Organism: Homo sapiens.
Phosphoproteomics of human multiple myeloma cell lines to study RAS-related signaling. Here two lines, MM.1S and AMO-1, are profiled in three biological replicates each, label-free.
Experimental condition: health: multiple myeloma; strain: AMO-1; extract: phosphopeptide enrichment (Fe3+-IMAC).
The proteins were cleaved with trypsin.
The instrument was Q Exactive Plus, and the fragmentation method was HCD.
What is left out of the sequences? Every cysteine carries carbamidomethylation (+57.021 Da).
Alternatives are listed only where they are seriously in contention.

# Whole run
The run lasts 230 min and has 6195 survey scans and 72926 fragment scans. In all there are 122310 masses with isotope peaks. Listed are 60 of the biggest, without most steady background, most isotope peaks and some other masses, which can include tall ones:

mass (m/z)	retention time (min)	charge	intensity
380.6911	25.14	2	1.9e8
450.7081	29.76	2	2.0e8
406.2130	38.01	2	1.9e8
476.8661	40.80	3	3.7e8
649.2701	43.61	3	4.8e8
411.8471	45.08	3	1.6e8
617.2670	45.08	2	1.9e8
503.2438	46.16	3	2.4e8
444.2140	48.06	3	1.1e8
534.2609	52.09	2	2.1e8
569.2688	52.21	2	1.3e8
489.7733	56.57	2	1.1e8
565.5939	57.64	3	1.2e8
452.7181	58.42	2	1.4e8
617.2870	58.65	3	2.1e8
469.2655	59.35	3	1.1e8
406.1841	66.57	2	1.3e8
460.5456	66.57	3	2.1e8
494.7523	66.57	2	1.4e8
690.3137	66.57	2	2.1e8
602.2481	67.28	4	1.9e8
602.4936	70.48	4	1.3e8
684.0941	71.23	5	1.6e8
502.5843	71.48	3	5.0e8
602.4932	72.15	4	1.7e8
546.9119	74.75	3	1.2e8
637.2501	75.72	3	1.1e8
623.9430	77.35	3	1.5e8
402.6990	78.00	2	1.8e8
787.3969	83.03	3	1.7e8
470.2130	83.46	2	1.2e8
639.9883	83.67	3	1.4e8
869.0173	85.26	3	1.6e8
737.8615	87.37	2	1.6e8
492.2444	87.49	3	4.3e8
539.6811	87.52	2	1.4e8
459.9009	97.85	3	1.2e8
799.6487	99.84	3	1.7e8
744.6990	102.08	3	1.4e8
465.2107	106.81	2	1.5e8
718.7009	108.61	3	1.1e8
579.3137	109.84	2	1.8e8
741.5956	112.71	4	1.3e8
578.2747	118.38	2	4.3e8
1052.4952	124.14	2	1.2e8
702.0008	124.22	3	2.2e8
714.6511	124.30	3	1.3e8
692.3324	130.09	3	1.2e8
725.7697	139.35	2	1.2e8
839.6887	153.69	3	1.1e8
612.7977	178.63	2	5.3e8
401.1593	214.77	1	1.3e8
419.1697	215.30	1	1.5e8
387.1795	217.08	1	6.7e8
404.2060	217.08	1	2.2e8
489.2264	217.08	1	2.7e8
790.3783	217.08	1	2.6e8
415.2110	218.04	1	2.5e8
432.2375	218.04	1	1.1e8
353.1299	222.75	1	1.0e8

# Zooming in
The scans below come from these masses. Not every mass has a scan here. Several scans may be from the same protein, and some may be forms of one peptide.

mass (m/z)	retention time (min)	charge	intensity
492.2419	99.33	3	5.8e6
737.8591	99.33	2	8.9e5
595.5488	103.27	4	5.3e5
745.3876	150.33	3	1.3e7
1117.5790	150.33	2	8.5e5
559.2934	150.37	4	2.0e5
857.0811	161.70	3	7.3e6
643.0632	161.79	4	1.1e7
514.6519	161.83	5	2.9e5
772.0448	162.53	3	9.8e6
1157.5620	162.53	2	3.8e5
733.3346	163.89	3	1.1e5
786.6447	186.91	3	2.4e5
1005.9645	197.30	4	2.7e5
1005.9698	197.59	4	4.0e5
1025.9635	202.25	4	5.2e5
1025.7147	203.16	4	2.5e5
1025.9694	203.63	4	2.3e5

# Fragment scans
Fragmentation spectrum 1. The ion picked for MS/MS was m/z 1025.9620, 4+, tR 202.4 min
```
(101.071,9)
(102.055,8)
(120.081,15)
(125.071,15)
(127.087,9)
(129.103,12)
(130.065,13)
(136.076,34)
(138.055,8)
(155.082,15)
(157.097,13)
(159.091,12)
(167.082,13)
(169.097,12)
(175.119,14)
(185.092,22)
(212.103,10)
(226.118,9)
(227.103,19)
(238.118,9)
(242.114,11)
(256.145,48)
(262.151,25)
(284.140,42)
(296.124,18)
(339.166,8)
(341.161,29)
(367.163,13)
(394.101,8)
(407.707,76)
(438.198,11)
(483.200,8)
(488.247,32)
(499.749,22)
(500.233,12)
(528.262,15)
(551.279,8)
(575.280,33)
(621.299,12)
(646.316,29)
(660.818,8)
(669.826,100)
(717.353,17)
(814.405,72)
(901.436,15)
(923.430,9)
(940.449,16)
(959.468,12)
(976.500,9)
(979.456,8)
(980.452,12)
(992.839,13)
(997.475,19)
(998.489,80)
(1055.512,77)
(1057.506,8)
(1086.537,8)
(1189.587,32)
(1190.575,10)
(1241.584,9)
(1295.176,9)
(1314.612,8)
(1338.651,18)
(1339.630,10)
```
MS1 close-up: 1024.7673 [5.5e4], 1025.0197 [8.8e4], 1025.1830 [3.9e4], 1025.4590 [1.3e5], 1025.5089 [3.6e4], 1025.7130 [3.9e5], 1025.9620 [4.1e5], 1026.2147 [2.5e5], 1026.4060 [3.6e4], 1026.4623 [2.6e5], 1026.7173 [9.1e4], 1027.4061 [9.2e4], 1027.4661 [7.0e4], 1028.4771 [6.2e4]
Peak labels: 101.07 [a(1)], 102.06 [E immonium], 120.08 [F immonium], 127.09 [int. GP-CO], 155.08 [int. GP], 157.10 [int. PS-CO], 159.09 [W immonium], 167.08 [int. PS-H2O], 169.10 [int. PA], 175.12 [y(1)], 185.09 [int. PS], 227.10 [int. PE], 242.11 [int. GPS], 256.15 [int. PW-CO], 262.15 [y(2)], 284.14 [int. PW], 339.17 [int. GPPS], 341.16 [int. PWG], 394.10 [int. S[+79.9663]PE], 407.71 [y(8)++], 483.20 [b(4)-NH3], 488.25 [y(4)], 499.75 [y(10)++], 528.26 [y(11)++], 575.28 [y(5)], 621.30 [y(12)++], 646.32 [y(6)], 660.82 [y(13)-H2O++], 669.83 [y(13)++], 717.35 [y(7)], 814.41 [y(8)], 901.44 [y(9)], 923.43 [b(8)-NH3], 940.45 [b(8)], 979.46 [b(9)-H2O], 980.45 [b(9)-NH3], 997.48 [b(9)], 998.49 [y(10)], 1055.51 [y(11)], 1086.54 [y(22)-H3PO4++], 1241.58 [y(12)], 1338.65 [y(13)]
Top hit: QSHFPETLGPPSASS[+79.9663]PES[+79.9663]PVLAASPEPWGPSPAASPESR picked at isotope +2 [0.30] or QSHFPETLGPPSASS[+79.9663]PESPVLAAS[+79.9663]PEPWGPSPAASPESR picked at isotope +2 [0.20] or QSHFPETLGPPSAS[+79.9663]SPES[+79.9663]PVLAASPEPWGPSPAASPESR picked at isotope +2 [0.05] or QSHFPETLGPPS[+79.9663]ASSPES[+79.9663]PVLAASPEPWGPSPAASPESR picked at isotope +2 [0.05]

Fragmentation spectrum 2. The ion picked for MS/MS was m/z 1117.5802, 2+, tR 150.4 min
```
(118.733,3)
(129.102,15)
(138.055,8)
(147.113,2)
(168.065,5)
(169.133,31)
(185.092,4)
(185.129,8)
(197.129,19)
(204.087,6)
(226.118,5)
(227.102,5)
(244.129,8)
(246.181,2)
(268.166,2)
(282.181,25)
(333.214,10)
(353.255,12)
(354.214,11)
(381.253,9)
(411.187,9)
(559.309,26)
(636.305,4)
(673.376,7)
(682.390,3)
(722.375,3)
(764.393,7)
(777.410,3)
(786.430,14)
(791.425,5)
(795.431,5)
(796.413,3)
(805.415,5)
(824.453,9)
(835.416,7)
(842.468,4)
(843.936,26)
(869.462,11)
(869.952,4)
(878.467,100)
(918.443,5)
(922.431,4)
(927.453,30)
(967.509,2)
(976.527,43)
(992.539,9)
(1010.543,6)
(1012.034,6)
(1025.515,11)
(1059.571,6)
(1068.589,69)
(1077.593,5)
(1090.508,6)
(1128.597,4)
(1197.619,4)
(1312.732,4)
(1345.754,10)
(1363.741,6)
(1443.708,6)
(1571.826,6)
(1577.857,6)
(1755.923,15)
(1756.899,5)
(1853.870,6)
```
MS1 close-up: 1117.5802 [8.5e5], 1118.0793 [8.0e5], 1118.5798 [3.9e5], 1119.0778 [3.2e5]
Peak labels: 129.10 [y(1)-H2O], 147.11 [y(1)], 169.13 [int. PV-CO], 185.09 [int. PS], 185.13 [b(2)], 197.13 [int. PV], 226.12 [int. PQ], 227.10 [int. PE], 246.18 [y(2)], 268.17 [int. APV], 282.18 [b(3)], 333.21 [y(3)], 353.26 [a(4)], 354.21 [int. PQK], 381.25 [b(4)], 411.19 [int. PSPE], 559.31 [y(5)], 673.38 [y(13)-H3PO4++], 722.38 [y(13)++], 786.43 [y(15)-H3PO4++], 791.43 [b(8)], 824.45 [y(8)-H3PO4], 835.42 [y(15)++], 878.47 [y(17)-H3PO4++], 918.44 [y(17)-H2O++], 922.43 [y(8)], 927.45 [y(17)++], 976.53 [y(19)-H3PO4++], 992.54 [y(10)-H3PO4], 1012.03 [y(20)-H3PO4++], 1025.52 [y(19)++], 1068.59 [prec-H3PO4++], 1090.51 [y(10)], 1312.73 [b(13)], 1345.75 [y(13)-H3PO4], 1443.71 [y(13)], 1571.83 [y(15)-H3PO4], 1577.86 [b(16)-H3PO4], 1755.92 [y(17)-H3PO4], 1853.87 [y(17)]
Top hit: LAPVPSPEPQKPAPVS[+79.9663]PESVK [0.99]

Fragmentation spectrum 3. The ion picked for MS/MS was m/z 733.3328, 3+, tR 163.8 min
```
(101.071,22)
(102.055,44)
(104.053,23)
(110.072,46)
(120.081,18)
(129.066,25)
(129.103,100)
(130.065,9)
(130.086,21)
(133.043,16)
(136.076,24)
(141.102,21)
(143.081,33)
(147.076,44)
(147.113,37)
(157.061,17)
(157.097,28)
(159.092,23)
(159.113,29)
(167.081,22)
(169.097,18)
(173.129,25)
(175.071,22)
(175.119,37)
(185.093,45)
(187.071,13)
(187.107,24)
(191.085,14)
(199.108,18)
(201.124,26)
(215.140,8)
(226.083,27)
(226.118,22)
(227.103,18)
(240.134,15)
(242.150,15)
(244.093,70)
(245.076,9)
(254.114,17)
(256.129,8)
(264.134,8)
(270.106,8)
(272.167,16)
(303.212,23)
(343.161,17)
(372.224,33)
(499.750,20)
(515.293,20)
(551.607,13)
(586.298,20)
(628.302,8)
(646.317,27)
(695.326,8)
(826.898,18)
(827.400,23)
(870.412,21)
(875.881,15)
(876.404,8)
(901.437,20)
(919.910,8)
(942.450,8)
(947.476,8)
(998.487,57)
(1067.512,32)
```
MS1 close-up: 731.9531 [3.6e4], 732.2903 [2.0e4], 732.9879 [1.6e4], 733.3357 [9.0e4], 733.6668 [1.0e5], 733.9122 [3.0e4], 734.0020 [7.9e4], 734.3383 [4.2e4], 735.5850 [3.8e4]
Peak labels: 102.06 [E immonium], 129.10 [y(1)-H2O], 130.09 [y(1)-NH3], 147.08 [a(2)], 147.11 [y(1)], 157.06 [b(2)-H2O], 159.09 [W immonium], 175.07 [b(2)], 244.09 [b(3)-H2O], 256.13 [int. PAS], 343.16 [b(4)-H2O], 499.75 [y(9)++], 586.30 [int. PSSWK], 628.30 [y(5)-H2O], 646.32 [y(5)], 826.90 [y(15)-H3PO4++], 827.40 [y(15)-H3PO4++ M+1], 870.41 [y(16)-H3PO4++], 875.88 [y(15)++], 901.44 [y(8)], 998.49 [y(9)], 1067.51 [y(10)-H3PO4]
Top hit: SSSVSPSSWKS[+79.9663]PPASPESWK [0.75] or SSSVSPSS[+79.9663]WKSPPASPESWK [0.05] or SSSVSPS[+79.9663]SWKSPPASPESWK [0.05]

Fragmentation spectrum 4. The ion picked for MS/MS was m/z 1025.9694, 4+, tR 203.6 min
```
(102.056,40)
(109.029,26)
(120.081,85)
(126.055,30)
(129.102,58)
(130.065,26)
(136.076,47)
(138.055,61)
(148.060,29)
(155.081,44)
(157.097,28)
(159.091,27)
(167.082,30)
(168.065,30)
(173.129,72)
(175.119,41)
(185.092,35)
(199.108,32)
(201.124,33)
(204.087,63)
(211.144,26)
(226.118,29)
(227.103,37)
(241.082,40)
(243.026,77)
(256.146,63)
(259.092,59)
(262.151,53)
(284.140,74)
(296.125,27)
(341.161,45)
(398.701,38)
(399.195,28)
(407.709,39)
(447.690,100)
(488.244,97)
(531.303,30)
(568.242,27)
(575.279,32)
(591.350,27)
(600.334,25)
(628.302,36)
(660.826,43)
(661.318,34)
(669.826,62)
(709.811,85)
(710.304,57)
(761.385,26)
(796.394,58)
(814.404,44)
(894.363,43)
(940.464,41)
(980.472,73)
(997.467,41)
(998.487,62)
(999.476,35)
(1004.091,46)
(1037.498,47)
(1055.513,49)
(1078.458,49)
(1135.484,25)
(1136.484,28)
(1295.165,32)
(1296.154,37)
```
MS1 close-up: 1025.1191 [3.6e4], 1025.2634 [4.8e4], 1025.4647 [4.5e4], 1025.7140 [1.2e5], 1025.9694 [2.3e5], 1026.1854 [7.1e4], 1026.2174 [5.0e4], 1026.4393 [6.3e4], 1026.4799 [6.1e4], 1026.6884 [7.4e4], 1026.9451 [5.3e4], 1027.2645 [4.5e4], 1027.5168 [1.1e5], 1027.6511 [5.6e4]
Peak labels: 102.06 [E immonium], 120.08 [F immonium], 159.09 [W immonium], 175.12 [y(1)], 262.15 [y(2)], 341.16 [int. PWG], 398.70 [y(8)-H3PO4++], 447.69 [y(8)++], 488.24 [y(4)], 568.24 [y(11)++], 628.30 [y(6)-H3PO4], 660.83 [y(13)-H3PO4++], 709.81 [y(13)++], 796.39 [y(8)-H3PO4], 894.36 [y(8)], 940.46 [b(8)], 980.47 [y(10)-H3PO4], 997.47 [b(9)], 1037.50 [y(11)-H3PO4], 1078.46 [y(10)], 1135.48 [y(11)], 1136.48 [y(11) M+1]
Top hit: QSHFPETLGPPSASS[+79.9663]PESPVLAASPEPWGPSPAAS[+79.9663]PESR picked at isotope +2 [0.25] or QSHFPETLGPPSASSPES[+79.9663]PVLAASPEPWGPSPAAS[+79.9663]PESR picked at isotope +2 [0.25] or QSHFPETLGPPSASSPESPVLAAS[+79.9663]PEPWGPSPAAS[+79.9663]PESR picked at isotope +2 [0.20] or QSHFPETLGPPSAS[+79.9663]SPESPVLAASPEPWGPSPAAS[+79.9663]PESR picked at isotope +2 [0.05]

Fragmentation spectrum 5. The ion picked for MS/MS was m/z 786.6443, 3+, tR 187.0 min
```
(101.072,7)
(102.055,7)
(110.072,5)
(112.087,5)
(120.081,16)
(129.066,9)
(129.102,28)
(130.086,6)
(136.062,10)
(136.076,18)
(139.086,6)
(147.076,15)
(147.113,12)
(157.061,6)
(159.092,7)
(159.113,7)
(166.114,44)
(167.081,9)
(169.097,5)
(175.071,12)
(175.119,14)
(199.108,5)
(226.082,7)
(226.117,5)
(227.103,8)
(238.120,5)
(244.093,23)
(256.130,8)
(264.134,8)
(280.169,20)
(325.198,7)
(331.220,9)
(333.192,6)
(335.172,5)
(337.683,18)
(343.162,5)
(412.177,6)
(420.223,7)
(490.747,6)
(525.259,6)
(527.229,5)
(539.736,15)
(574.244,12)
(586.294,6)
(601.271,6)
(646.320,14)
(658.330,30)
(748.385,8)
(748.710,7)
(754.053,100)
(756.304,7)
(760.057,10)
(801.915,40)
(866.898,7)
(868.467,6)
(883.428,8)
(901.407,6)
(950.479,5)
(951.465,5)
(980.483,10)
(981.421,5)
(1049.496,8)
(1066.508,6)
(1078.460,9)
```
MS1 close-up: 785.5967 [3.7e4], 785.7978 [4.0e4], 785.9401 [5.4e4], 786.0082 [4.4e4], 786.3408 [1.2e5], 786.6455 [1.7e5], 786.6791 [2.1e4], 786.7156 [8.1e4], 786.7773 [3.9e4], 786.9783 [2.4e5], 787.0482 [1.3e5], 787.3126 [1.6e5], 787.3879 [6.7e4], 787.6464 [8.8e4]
Peak labels: 102.06 [E immonium], 129.10 [y(1)-H2O], 130.09 [y(1)-NH3], 147.08 [a(2)], 147.11 [y(1)], 157.06 [b(2)-H2O], 159.09 [W immonium], 175.07 [b(2)], 244.09 [b(3)-H2O], 333.19 [y(2)], 343.16 [b(4)-H2O], 420.22 [y(3)], 490.75 [y(9)-H3PO4++], 539.74 [y(9)++], 574.24 [y(10)-H3PO4++], 646.32 [y(5)], 866.90 [y(15)-H3PO4++], 883.43 [y(8)-H3PO4], 980.48 [y(9)-H3PO4], 1078.46 [y(9)]
Top hit: SSSVS[+79.9663]PSSWKS[+79.9663]PPAS[+79.9663]PESWK [0.55] or SSS[+79.9663]VSPSSWKS[+79.9663]PPAS[+79.9663]PESWK [0.15] or SSSVSPSS[+79.9663]WKS[+79.9663]PPAS[+79.9663]PESWK [0.05]

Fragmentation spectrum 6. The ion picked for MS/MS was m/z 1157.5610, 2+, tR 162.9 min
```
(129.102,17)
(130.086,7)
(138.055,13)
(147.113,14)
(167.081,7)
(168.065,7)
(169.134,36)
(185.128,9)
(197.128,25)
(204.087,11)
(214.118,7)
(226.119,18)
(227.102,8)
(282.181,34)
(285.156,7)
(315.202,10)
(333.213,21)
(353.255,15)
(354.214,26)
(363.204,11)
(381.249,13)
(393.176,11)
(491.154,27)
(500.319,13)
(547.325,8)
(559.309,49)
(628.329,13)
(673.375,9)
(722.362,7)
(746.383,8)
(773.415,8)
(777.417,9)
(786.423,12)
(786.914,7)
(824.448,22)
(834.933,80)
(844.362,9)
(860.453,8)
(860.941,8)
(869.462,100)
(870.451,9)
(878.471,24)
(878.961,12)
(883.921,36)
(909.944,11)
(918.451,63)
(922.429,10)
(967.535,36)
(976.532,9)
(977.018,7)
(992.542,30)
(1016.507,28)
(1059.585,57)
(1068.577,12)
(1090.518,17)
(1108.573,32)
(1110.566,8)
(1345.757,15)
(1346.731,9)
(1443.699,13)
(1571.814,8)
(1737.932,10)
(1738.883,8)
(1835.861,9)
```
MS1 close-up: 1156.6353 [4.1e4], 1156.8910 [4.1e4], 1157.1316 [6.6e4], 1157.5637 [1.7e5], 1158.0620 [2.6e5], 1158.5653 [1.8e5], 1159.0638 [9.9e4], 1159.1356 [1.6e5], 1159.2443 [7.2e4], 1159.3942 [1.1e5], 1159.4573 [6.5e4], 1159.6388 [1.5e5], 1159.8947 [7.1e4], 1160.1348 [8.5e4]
Relative to scan 2, this peptide measures about 79.96 Da heavier. The peaks in common include scan 2's b(3), b(4), y(1), y(3), y(5), y(8), y(10) and y(13)++.
Peak labels: 129.10 [y(1)-H2O], 130.09 [y(1)-NH3], 147.11 [y(1)], 185.13 [b(2)], 282.18 [b(3)], 315.20 [y(3)-H2O], 333.21 [y(3)], 353.26 [a(4)], 354.21 [int. PQK], 381.25 [b(4)], 491.15 [int. PS[+79.9663]PE], 547.33 [b(6)-H3PO4], 559.31 [y(5)], 628.33 [y(6)-H3PO4], 673.38 [y(13)-H3PO4++], 722.36 [y(13)++], 773.42 [b(8)-H3PO4], 786.42 [y(15)-H3PO4++], 824.45 [y(8)-H3PO4], 918.45 [y(17)-H3PO4++], 922.43 [y(8)], 992.54 [y(10)-H3PO4], 1016.51 [y(19)-H3PO4++], 1090.52 [y(10)], 1108.57 [prec-H3PO4++], 1345.76 [y(13)-H3PO4]
Top hit: LAPVPS[+79.9663]PEPQKPAPVS[+79.9663]PESVK [0.99]

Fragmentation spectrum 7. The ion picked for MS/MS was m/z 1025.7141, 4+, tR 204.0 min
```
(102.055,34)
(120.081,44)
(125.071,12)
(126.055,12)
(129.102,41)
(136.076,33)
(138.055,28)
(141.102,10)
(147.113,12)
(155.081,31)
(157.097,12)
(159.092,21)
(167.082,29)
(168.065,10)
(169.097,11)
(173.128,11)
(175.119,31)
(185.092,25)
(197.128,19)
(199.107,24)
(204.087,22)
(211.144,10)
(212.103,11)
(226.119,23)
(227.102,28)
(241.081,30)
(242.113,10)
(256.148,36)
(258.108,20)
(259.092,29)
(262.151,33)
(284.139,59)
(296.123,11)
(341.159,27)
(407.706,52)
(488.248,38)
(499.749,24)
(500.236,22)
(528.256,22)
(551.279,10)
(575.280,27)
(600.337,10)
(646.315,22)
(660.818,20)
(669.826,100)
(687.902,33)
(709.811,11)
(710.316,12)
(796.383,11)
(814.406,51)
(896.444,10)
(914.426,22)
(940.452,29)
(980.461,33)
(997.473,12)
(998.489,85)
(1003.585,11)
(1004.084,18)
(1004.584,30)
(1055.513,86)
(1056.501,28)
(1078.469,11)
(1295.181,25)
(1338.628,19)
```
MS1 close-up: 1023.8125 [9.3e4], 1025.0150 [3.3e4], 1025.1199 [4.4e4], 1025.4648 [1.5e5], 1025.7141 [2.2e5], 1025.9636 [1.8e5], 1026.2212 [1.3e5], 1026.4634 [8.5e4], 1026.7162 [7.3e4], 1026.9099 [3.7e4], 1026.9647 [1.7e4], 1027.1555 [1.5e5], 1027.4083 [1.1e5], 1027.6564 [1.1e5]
Peak labels: 102.06 [E immonium], 120.08 [F immonium], 141.10 [int. PA-CO], 155.08 [int. GP], 157.10 [int. PS-CO], 159.09 [W immonium], 167.08 [int. PS-H2O], 169.10 [int. PA], 175.12 [y(1)], 185.09 [int. PS], 197.13 [int. PV], 199.11 [int. PE-CO], 227.10 [int. PE], 242.11 [int. GPS], 262.15 [y(2)], 284.14 [int. PW], 341.16 [int. PWG], 407.71 [y(8)++], 488.25 [y(4)], 499.75 [y(10)++], 528.26 [y(11)++], 575.28 [y(5)], 646.32 [y(6)], 660.82 [y(13)-H2O++], 669.83 [y(13)++], 814.41 [y(8)], 940.45 [b(8)], 997.47 [b(9)], 998.49 [y(10)], 1055.51 [y(11)]
Top hit: QSHFPETLGPPSASS[+79.9663]PES[+79.9663]PVLAASPEPWGPSPAASPESR picked at isotope +1 [0.25] or QSHFPETLGPPSASS[+79.9663]PESPVLAAS[+79.9663]PEPWGPSPAASPESR picked at isotope +1 [0.15] or QSHFPETLGPPSASSPES[+79.9663]PVLAAS[+79.9663]PEPWGPSPAASPESR picked at isotope +1 [0.10] or QSHFPETLGPPS[+79.9663]ASS[+79.9663]PESPVLAASPEPWGPSPAASPESR picked at isotope +1 [0.05]

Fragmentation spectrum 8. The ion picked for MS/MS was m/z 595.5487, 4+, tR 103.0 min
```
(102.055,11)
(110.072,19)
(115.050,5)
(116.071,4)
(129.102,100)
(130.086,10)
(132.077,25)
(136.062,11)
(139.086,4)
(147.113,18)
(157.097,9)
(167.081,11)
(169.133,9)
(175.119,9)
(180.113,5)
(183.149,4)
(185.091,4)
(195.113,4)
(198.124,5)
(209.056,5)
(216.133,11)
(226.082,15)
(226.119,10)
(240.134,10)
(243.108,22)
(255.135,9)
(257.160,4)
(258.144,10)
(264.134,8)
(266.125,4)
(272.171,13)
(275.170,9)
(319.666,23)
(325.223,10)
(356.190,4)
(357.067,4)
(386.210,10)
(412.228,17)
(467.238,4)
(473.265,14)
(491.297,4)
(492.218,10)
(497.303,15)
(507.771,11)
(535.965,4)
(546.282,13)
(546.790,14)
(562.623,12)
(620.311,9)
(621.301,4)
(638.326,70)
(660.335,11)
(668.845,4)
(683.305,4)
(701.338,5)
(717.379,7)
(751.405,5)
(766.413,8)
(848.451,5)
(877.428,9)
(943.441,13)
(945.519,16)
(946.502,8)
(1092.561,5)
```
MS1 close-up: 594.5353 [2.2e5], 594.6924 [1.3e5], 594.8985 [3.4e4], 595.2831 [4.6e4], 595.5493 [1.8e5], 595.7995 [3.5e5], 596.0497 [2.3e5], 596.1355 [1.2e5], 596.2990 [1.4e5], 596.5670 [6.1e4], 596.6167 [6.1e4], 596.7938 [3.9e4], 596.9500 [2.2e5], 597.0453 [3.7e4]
Peak labels: 102.06 [E immonium], 110.07 [H immonium], 129.10 [y(1)-H2O], 130.09 [y(1)-NH3], 147.11 [y(1)], 195.11 [int. PP], 226.08 [b(2)-NH3], 243.11 [b(2)], 257.16 [y(2)-H2O], 258.14 [y(2)-NH3], 266.13 [int. HQ], 275.17 [y(2)], 319.67 [y(5)++], 325.22 [int. PVK], 356.19 [b(3)], 412.23 [y(3)], 473.27 [y(8)++], 492.22 [int. PVKS[+79.9663]], 507.77 [y(9)-H3PO4++], 620.31 [y(5)-H2O], 621.30 [y(5)-NH3], 638.33 [y(5)], 668.85 [b(12)-H3PO4++], 717.38 [b(13)-H3PO4++], 751.41 [y(6)], 848.45 [y(7)], 943.44 [b(8)], 945.52 [y(8)]
Top hit: NQLNKETDPVKS[+79.9663]PPLPEHQK [0.99]

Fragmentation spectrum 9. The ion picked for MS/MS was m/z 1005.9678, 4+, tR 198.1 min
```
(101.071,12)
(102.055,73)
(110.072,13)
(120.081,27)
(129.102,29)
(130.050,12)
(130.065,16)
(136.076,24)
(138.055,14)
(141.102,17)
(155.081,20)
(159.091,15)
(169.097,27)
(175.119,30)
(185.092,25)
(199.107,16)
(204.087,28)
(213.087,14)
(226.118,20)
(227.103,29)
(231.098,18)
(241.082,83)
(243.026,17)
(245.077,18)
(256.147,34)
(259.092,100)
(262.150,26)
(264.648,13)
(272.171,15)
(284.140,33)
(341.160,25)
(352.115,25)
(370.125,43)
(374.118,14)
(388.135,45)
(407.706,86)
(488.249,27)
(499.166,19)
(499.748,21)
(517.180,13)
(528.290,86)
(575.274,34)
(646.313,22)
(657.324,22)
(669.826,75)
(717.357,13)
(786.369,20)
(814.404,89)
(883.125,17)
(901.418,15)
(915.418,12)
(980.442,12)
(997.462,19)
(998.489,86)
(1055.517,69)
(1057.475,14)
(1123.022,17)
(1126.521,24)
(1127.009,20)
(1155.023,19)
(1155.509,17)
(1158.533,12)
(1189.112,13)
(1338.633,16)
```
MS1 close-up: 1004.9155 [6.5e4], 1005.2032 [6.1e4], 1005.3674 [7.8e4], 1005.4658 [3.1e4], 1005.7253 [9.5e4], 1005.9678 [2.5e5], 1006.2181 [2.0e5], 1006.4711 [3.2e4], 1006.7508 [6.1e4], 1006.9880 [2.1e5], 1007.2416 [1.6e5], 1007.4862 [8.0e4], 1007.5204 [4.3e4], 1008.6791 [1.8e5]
Peak labels: 101.07 [a(1)], 102.06 [E immonium], 110.07 [H immonium], 120.08 [F immonium], 159.09 [W immonium], 175.12 [y(1)], 262.15 [y(2)], 341.16 [int. PWG], 407.71 [y(8)++], 488.25 [y(4)], 499.75 [y(10)++], 575.27 [y(5)], 646.31 [y(6)], 669.83 [y(13)++], 717.36 [y(7)], 814.40 [y(8)], 980.44 [b(9)-NH3], 997.46 [b(9)], 998.49 [y(10)], 1055.52 [y(11)], 1338.63 [y(13)]
Top hit: QSHFPETLGPPSASS[+79.9663]PESPVLAASPEPWGPSPAASPESR picked at isotope +2 [0.35] or QSHFPETLGPPSASSPES[+79.9663]PVLAASPEPWGPSPAASPESR picked at isotope +2 [0.25] or QSHFPETLGPPSASSPESPVLAAS[+79.9663]PEPWGPSPAASPESR picked at isotope +2 [0.15] or QSHFPETLGPPSAS[+79.9663]SPESPVLAASPEPWGPSPAASPESR picked at isotope +2 [0.10]

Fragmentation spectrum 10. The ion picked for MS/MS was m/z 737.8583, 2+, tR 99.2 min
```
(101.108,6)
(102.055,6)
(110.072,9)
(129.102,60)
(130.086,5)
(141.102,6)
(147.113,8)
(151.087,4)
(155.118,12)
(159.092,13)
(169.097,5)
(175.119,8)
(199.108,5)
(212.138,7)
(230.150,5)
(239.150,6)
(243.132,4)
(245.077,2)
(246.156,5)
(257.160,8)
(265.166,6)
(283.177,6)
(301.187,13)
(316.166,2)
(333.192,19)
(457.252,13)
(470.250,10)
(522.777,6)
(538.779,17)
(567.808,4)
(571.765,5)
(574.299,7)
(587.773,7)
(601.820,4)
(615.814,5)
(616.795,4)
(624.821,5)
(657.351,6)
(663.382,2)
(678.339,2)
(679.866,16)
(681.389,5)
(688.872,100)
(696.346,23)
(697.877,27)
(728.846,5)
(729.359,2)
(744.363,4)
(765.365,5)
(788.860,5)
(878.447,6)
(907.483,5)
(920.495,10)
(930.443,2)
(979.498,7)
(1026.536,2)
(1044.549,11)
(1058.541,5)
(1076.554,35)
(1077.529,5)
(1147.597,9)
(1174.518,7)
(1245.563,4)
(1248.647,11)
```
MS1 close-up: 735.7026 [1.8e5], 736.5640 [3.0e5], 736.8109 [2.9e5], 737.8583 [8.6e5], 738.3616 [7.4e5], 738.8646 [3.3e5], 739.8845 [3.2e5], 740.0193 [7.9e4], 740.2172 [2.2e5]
Peak labels: 101.11 [a(1)], 102.06 [E immonium], 110.07 [H immonium], 129.10 [y(1)-H2O], 130.09 [y(1)-NH3], 141.10 [int. AP-CO], 147.11 [y(1)], 159.09 [W immonium], 169.10 [int. AP], 199.11 [int. PT], 212.14 [b(2)-H2O], 230.15 [b(2)], 283.18 [b(3)-H2O], 301.19 [b(3)], 316.17 [y(2)-NH3], 333.19 [y(2)], 470.25 [y(3)], 522.78 [b(10)-H3PO4++], 538.78 [y(9)-H3PO4++], 571.77 [b(10)++], 574.30 [y(10)-H3PO4++], 587.77 [y(9)++], 615.81 [b(11)-H3PO4++], 624.82 [y(11)-H3PO4++], 678.34 [y(5)-H2O], 681.39 [b(7)-H3PO4], 688.87 [prec-H3PO4++], 696.35 [y(5)], 728.85 [prec-H2O++], 765.37 [y(6)-H3PO4], 878.45 [y(7)-H3PO4], 907.48 [b(9)-H3PO4], 979.50 [y(8)-H3PO4], 1044.55 [b(10)-H3PO4], 1076.55 [y(9)-H3PO4], 1147.60 [y(10)-H3PO4], 1174.52 [y(9)], 1245.56 [y(10)], 1248.65 [y(11)-H3PO4]
Top hit: KTAPTLS[+79.9663]PEHWK [0.99]

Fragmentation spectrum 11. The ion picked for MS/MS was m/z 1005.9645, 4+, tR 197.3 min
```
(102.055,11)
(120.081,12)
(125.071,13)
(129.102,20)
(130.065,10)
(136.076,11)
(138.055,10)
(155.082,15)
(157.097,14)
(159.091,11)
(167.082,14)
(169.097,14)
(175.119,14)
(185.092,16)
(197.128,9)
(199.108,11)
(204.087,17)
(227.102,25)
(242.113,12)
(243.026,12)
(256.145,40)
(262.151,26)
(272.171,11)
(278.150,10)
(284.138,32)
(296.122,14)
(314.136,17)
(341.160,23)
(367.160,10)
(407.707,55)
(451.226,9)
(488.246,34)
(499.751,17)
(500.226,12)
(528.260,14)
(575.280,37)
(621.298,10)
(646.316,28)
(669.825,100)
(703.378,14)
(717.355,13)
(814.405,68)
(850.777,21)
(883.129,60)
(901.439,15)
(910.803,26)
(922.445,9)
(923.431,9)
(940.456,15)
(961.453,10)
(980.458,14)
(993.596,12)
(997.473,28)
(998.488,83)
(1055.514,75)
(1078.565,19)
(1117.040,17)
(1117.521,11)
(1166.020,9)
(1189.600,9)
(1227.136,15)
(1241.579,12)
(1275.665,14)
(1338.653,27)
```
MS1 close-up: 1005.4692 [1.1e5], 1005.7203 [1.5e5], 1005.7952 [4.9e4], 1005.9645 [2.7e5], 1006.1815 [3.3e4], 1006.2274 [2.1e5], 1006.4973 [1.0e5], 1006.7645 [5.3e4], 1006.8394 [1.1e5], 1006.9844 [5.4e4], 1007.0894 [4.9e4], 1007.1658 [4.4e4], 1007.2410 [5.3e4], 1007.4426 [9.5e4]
Peak labels: 102.06 [E immonium], 120.08 [F immonium], 155.08 [int. GP], 157.10 [int. PS-CO], 159.09 [W immonium], 167.08 [int. PS-H2O], 169.10 [int. PA], 175.12 [y(1)], 185.09 [int. PS], 197.13 [int. PV], 199.11 [int. PE-CO], 227.10 [int. PE], 242.11 [int. GPS], 256.15 [int. PW-CO], 262.15 [y(2)], 284.14 [int. PW], 296.12 [int. PES-H2O], 314.14 [int. PES], 341.16 [int. PWG], 407.71 [y(8)++], 451.23 [y(9)++], 488.25 [y(4)], 499.75 [y(10)++], 500.23 [b(4)], 528.26 [y(11)++], 575.28 [y(5)], 621.30 [y(12)++], 646.32 [y(6)], 669.83 [y(13)++], 717.36 [y(7)], 814.41 [y(8)], 901.44 [y(9)], 922.45 [b(8)-H2O], 923.43 [b(8)-NH3], 940.46 [b(8)], 980.46 [b(9)-NH3], 997.47 [b(9)], 998.49 [y(10)], 1055.51 [y(11)], 1241.58 [y(12)], 1338.65 [y(13)]
Top hit: QSHFPETLGPPSASS[+79.9663]PESPVLAASPEPWGPSPAASPESR picked at isotope +2 [0.35] or QSHFPETLGPPSASSPES[+79.9663]PVLAASPEPWGPSPAASPESR picked at isotope +2 [0.25] or QSHFPETLGPPSASSPESPVLAAS[+79.9663]PEPWGPSPAASPESR picked at isotope +2 [0.10] or QSHFPETLGPPSAS[+79.9663]SPESPVLAASPEPWGPSPAASPESR picked at isotope +2 [0.10]

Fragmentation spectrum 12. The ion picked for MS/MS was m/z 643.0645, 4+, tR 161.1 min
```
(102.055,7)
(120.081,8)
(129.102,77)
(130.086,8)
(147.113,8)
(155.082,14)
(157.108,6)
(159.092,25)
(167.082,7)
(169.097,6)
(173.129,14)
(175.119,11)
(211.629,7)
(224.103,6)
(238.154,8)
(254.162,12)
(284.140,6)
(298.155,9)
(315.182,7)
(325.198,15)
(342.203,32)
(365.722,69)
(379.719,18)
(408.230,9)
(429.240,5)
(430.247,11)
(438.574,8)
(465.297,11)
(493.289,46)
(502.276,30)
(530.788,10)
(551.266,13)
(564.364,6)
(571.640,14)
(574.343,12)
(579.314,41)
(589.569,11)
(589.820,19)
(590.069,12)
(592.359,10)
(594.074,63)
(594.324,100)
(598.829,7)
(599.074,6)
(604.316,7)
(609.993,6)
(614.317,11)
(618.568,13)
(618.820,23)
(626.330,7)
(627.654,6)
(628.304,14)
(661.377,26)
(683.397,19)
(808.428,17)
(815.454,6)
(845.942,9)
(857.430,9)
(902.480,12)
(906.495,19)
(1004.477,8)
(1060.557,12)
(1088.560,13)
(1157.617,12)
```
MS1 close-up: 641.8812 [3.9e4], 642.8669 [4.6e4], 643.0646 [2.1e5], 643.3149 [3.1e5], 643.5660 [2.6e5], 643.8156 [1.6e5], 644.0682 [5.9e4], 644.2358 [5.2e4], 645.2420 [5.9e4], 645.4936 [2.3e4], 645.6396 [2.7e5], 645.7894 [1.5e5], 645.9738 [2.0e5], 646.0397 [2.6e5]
Peak labels: 129.10 [y(1)-H2O], 130.09 [y(1)-NH3], 147.11 [y(1)], 155.08 [int. PG], 159.09 [W immonium], 169.10 [int. PA], 211.63 [b(4)++], 254.16 [b(2)], 284.14 [y(6)+++], 315.18 [y(2)-H2O], 325.20 [b(3)], 342.20 [y(5)++], 379.72 [b(8)-H3PO4++], 408.23 [b(9)-H3PO4++], 430.25 [y(3)], 465.30 [a(5)], 493.29 [b(5)], 502.28 [y(9)-H3PO4++], 530.79 [y(10)-H3PO4++], 551.27 [y(9)++], 564.36 [a(6)], 574.34 [b(6)-H2O], 579.31 [y(11)-H3PO4++], 592.36 [b(6)], 618.57 [prec-H3PO4++++], 618.82 [prec-H3PO4++++ M+1], 628.30 [y(11)++], 661.38 [b(7)-H3PO4], 683.40 [y(5)], 808.43 [y(15)-H3PO4++], 815.45 [b(9)-H3PO4], 902.48 [b(10)-H3PO4], 906.50 [y(8)-H3PO4], 1004.48 [y(8)], 1060.56 [y(10)-H3PO4], 1088.56 [b(11)-H3PO4], 1157.62 [y(11)-H3PO4]
Top hit: RPAPAVS[+79.9663]PGSWKPGPPGS[+79.9663]PRPWK [0.99]

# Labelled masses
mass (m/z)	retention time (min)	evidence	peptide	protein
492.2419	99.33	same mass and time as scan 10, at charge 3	KTAPTLS[+79.9663]PEHWK	CHAMP1
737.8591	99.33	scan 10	KTAPTLS[+79.9663]PEHWK	CHAMP1
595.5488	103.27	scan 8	NQLNKETDPVKS[+79.9663]PPLPEHQK	CHAMP1
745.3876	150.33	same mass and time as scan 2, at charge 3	LAPVPSPEPQKPAPVS[+79.9663]PESVK	CHAMP1
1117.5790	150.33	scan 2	LAPVPSPEPQKPAPVS[+79.9663]PESVK	CHAMP1
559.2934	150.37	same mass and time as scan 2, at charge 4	LAPVPSPEPQKPAPVS[+79.9663]PESVK	CHAMP1
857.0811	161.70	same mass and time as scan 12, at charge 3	RPAPAVS[+79.9663]PGSWKPGPPGS[+79.9663]PRPWK	CHAMP1
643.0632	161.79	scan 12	RPAPAVS[+79.9663]PGSWKPGPPGS[+79.9663]PRPWK	CHAMP1
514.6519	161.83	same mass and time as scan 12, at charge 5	RPAPAVS[+79.9663]PGSWKPGPPGS[+79.9663]PRPWK	CHAMP1
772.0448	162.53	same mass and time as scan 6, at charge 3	LAPVPS[+79.9663]PEPQKPAPVS[+79.9663]PESVK	CHAMP1
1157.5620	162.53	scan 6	LAPVPS[+79.9663]PEPQKPAPVS[+79.9663]PESVK	CHAMP1
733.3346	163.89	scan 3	SSSVSPSSWKS[+79.9663]PPASPESWK (site uncertain)	CHAMP1
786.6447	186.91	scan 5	SSSVS[+79.9663]PSSWKS[+79.9663]PPAS[+79.9663]PESWK (uncertain)	CHAMP1, if the peptide is right
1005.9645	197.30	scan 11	QSHFPETLGPPSASS[+79.9663]PESPVLAASPEPWGPSPAASPESR picked at isotope +2 (only a guess)	CHAMP1, if the peptide is right
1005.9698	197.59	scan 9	QSHFPETLGPPSASS[+79.9663]PESPVLAASPEPWGPSPAASPESR picked at isotope +2 (only a guess)	CHAMP1, if the peptide is right
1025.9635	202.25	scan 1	QSHFPETLGPPSASS[+79.9663]PES[+79.9663]PVLAASPEPWGPSPAASPESR picked at isotope +2 (only a guess)	CHAMP1, if the peptide is right
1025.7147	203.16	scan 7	QSHFPETLGPPSASS[+79.9663]PES[+79.9663]PVLAASPEPWGPSPAASPESR picked at isotope +1 (only a guess)	CHAMP1, if the peptide is right
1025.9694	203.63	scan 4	QSHFPETLGPPSASS[+79.9663]PESPVLAASPEPWGPSPAAS[+79.9663]PESR picked at isotope +2 (only a guess)	CHAMP1, if the peptide is right

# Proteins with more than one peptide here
- Scans 2, 3, 6, 8, 10 and 12: 5 peptides of Chromosome alignment-maintaining phosphoprotein 1 (CHAMP1, Q96JM3). These scans cover residues 97-116, 199-219, 302-324, 372-391 and 399-410 of its 812 residues. Scans 1, 4, 5, 7, 9 and 11 may belong here too.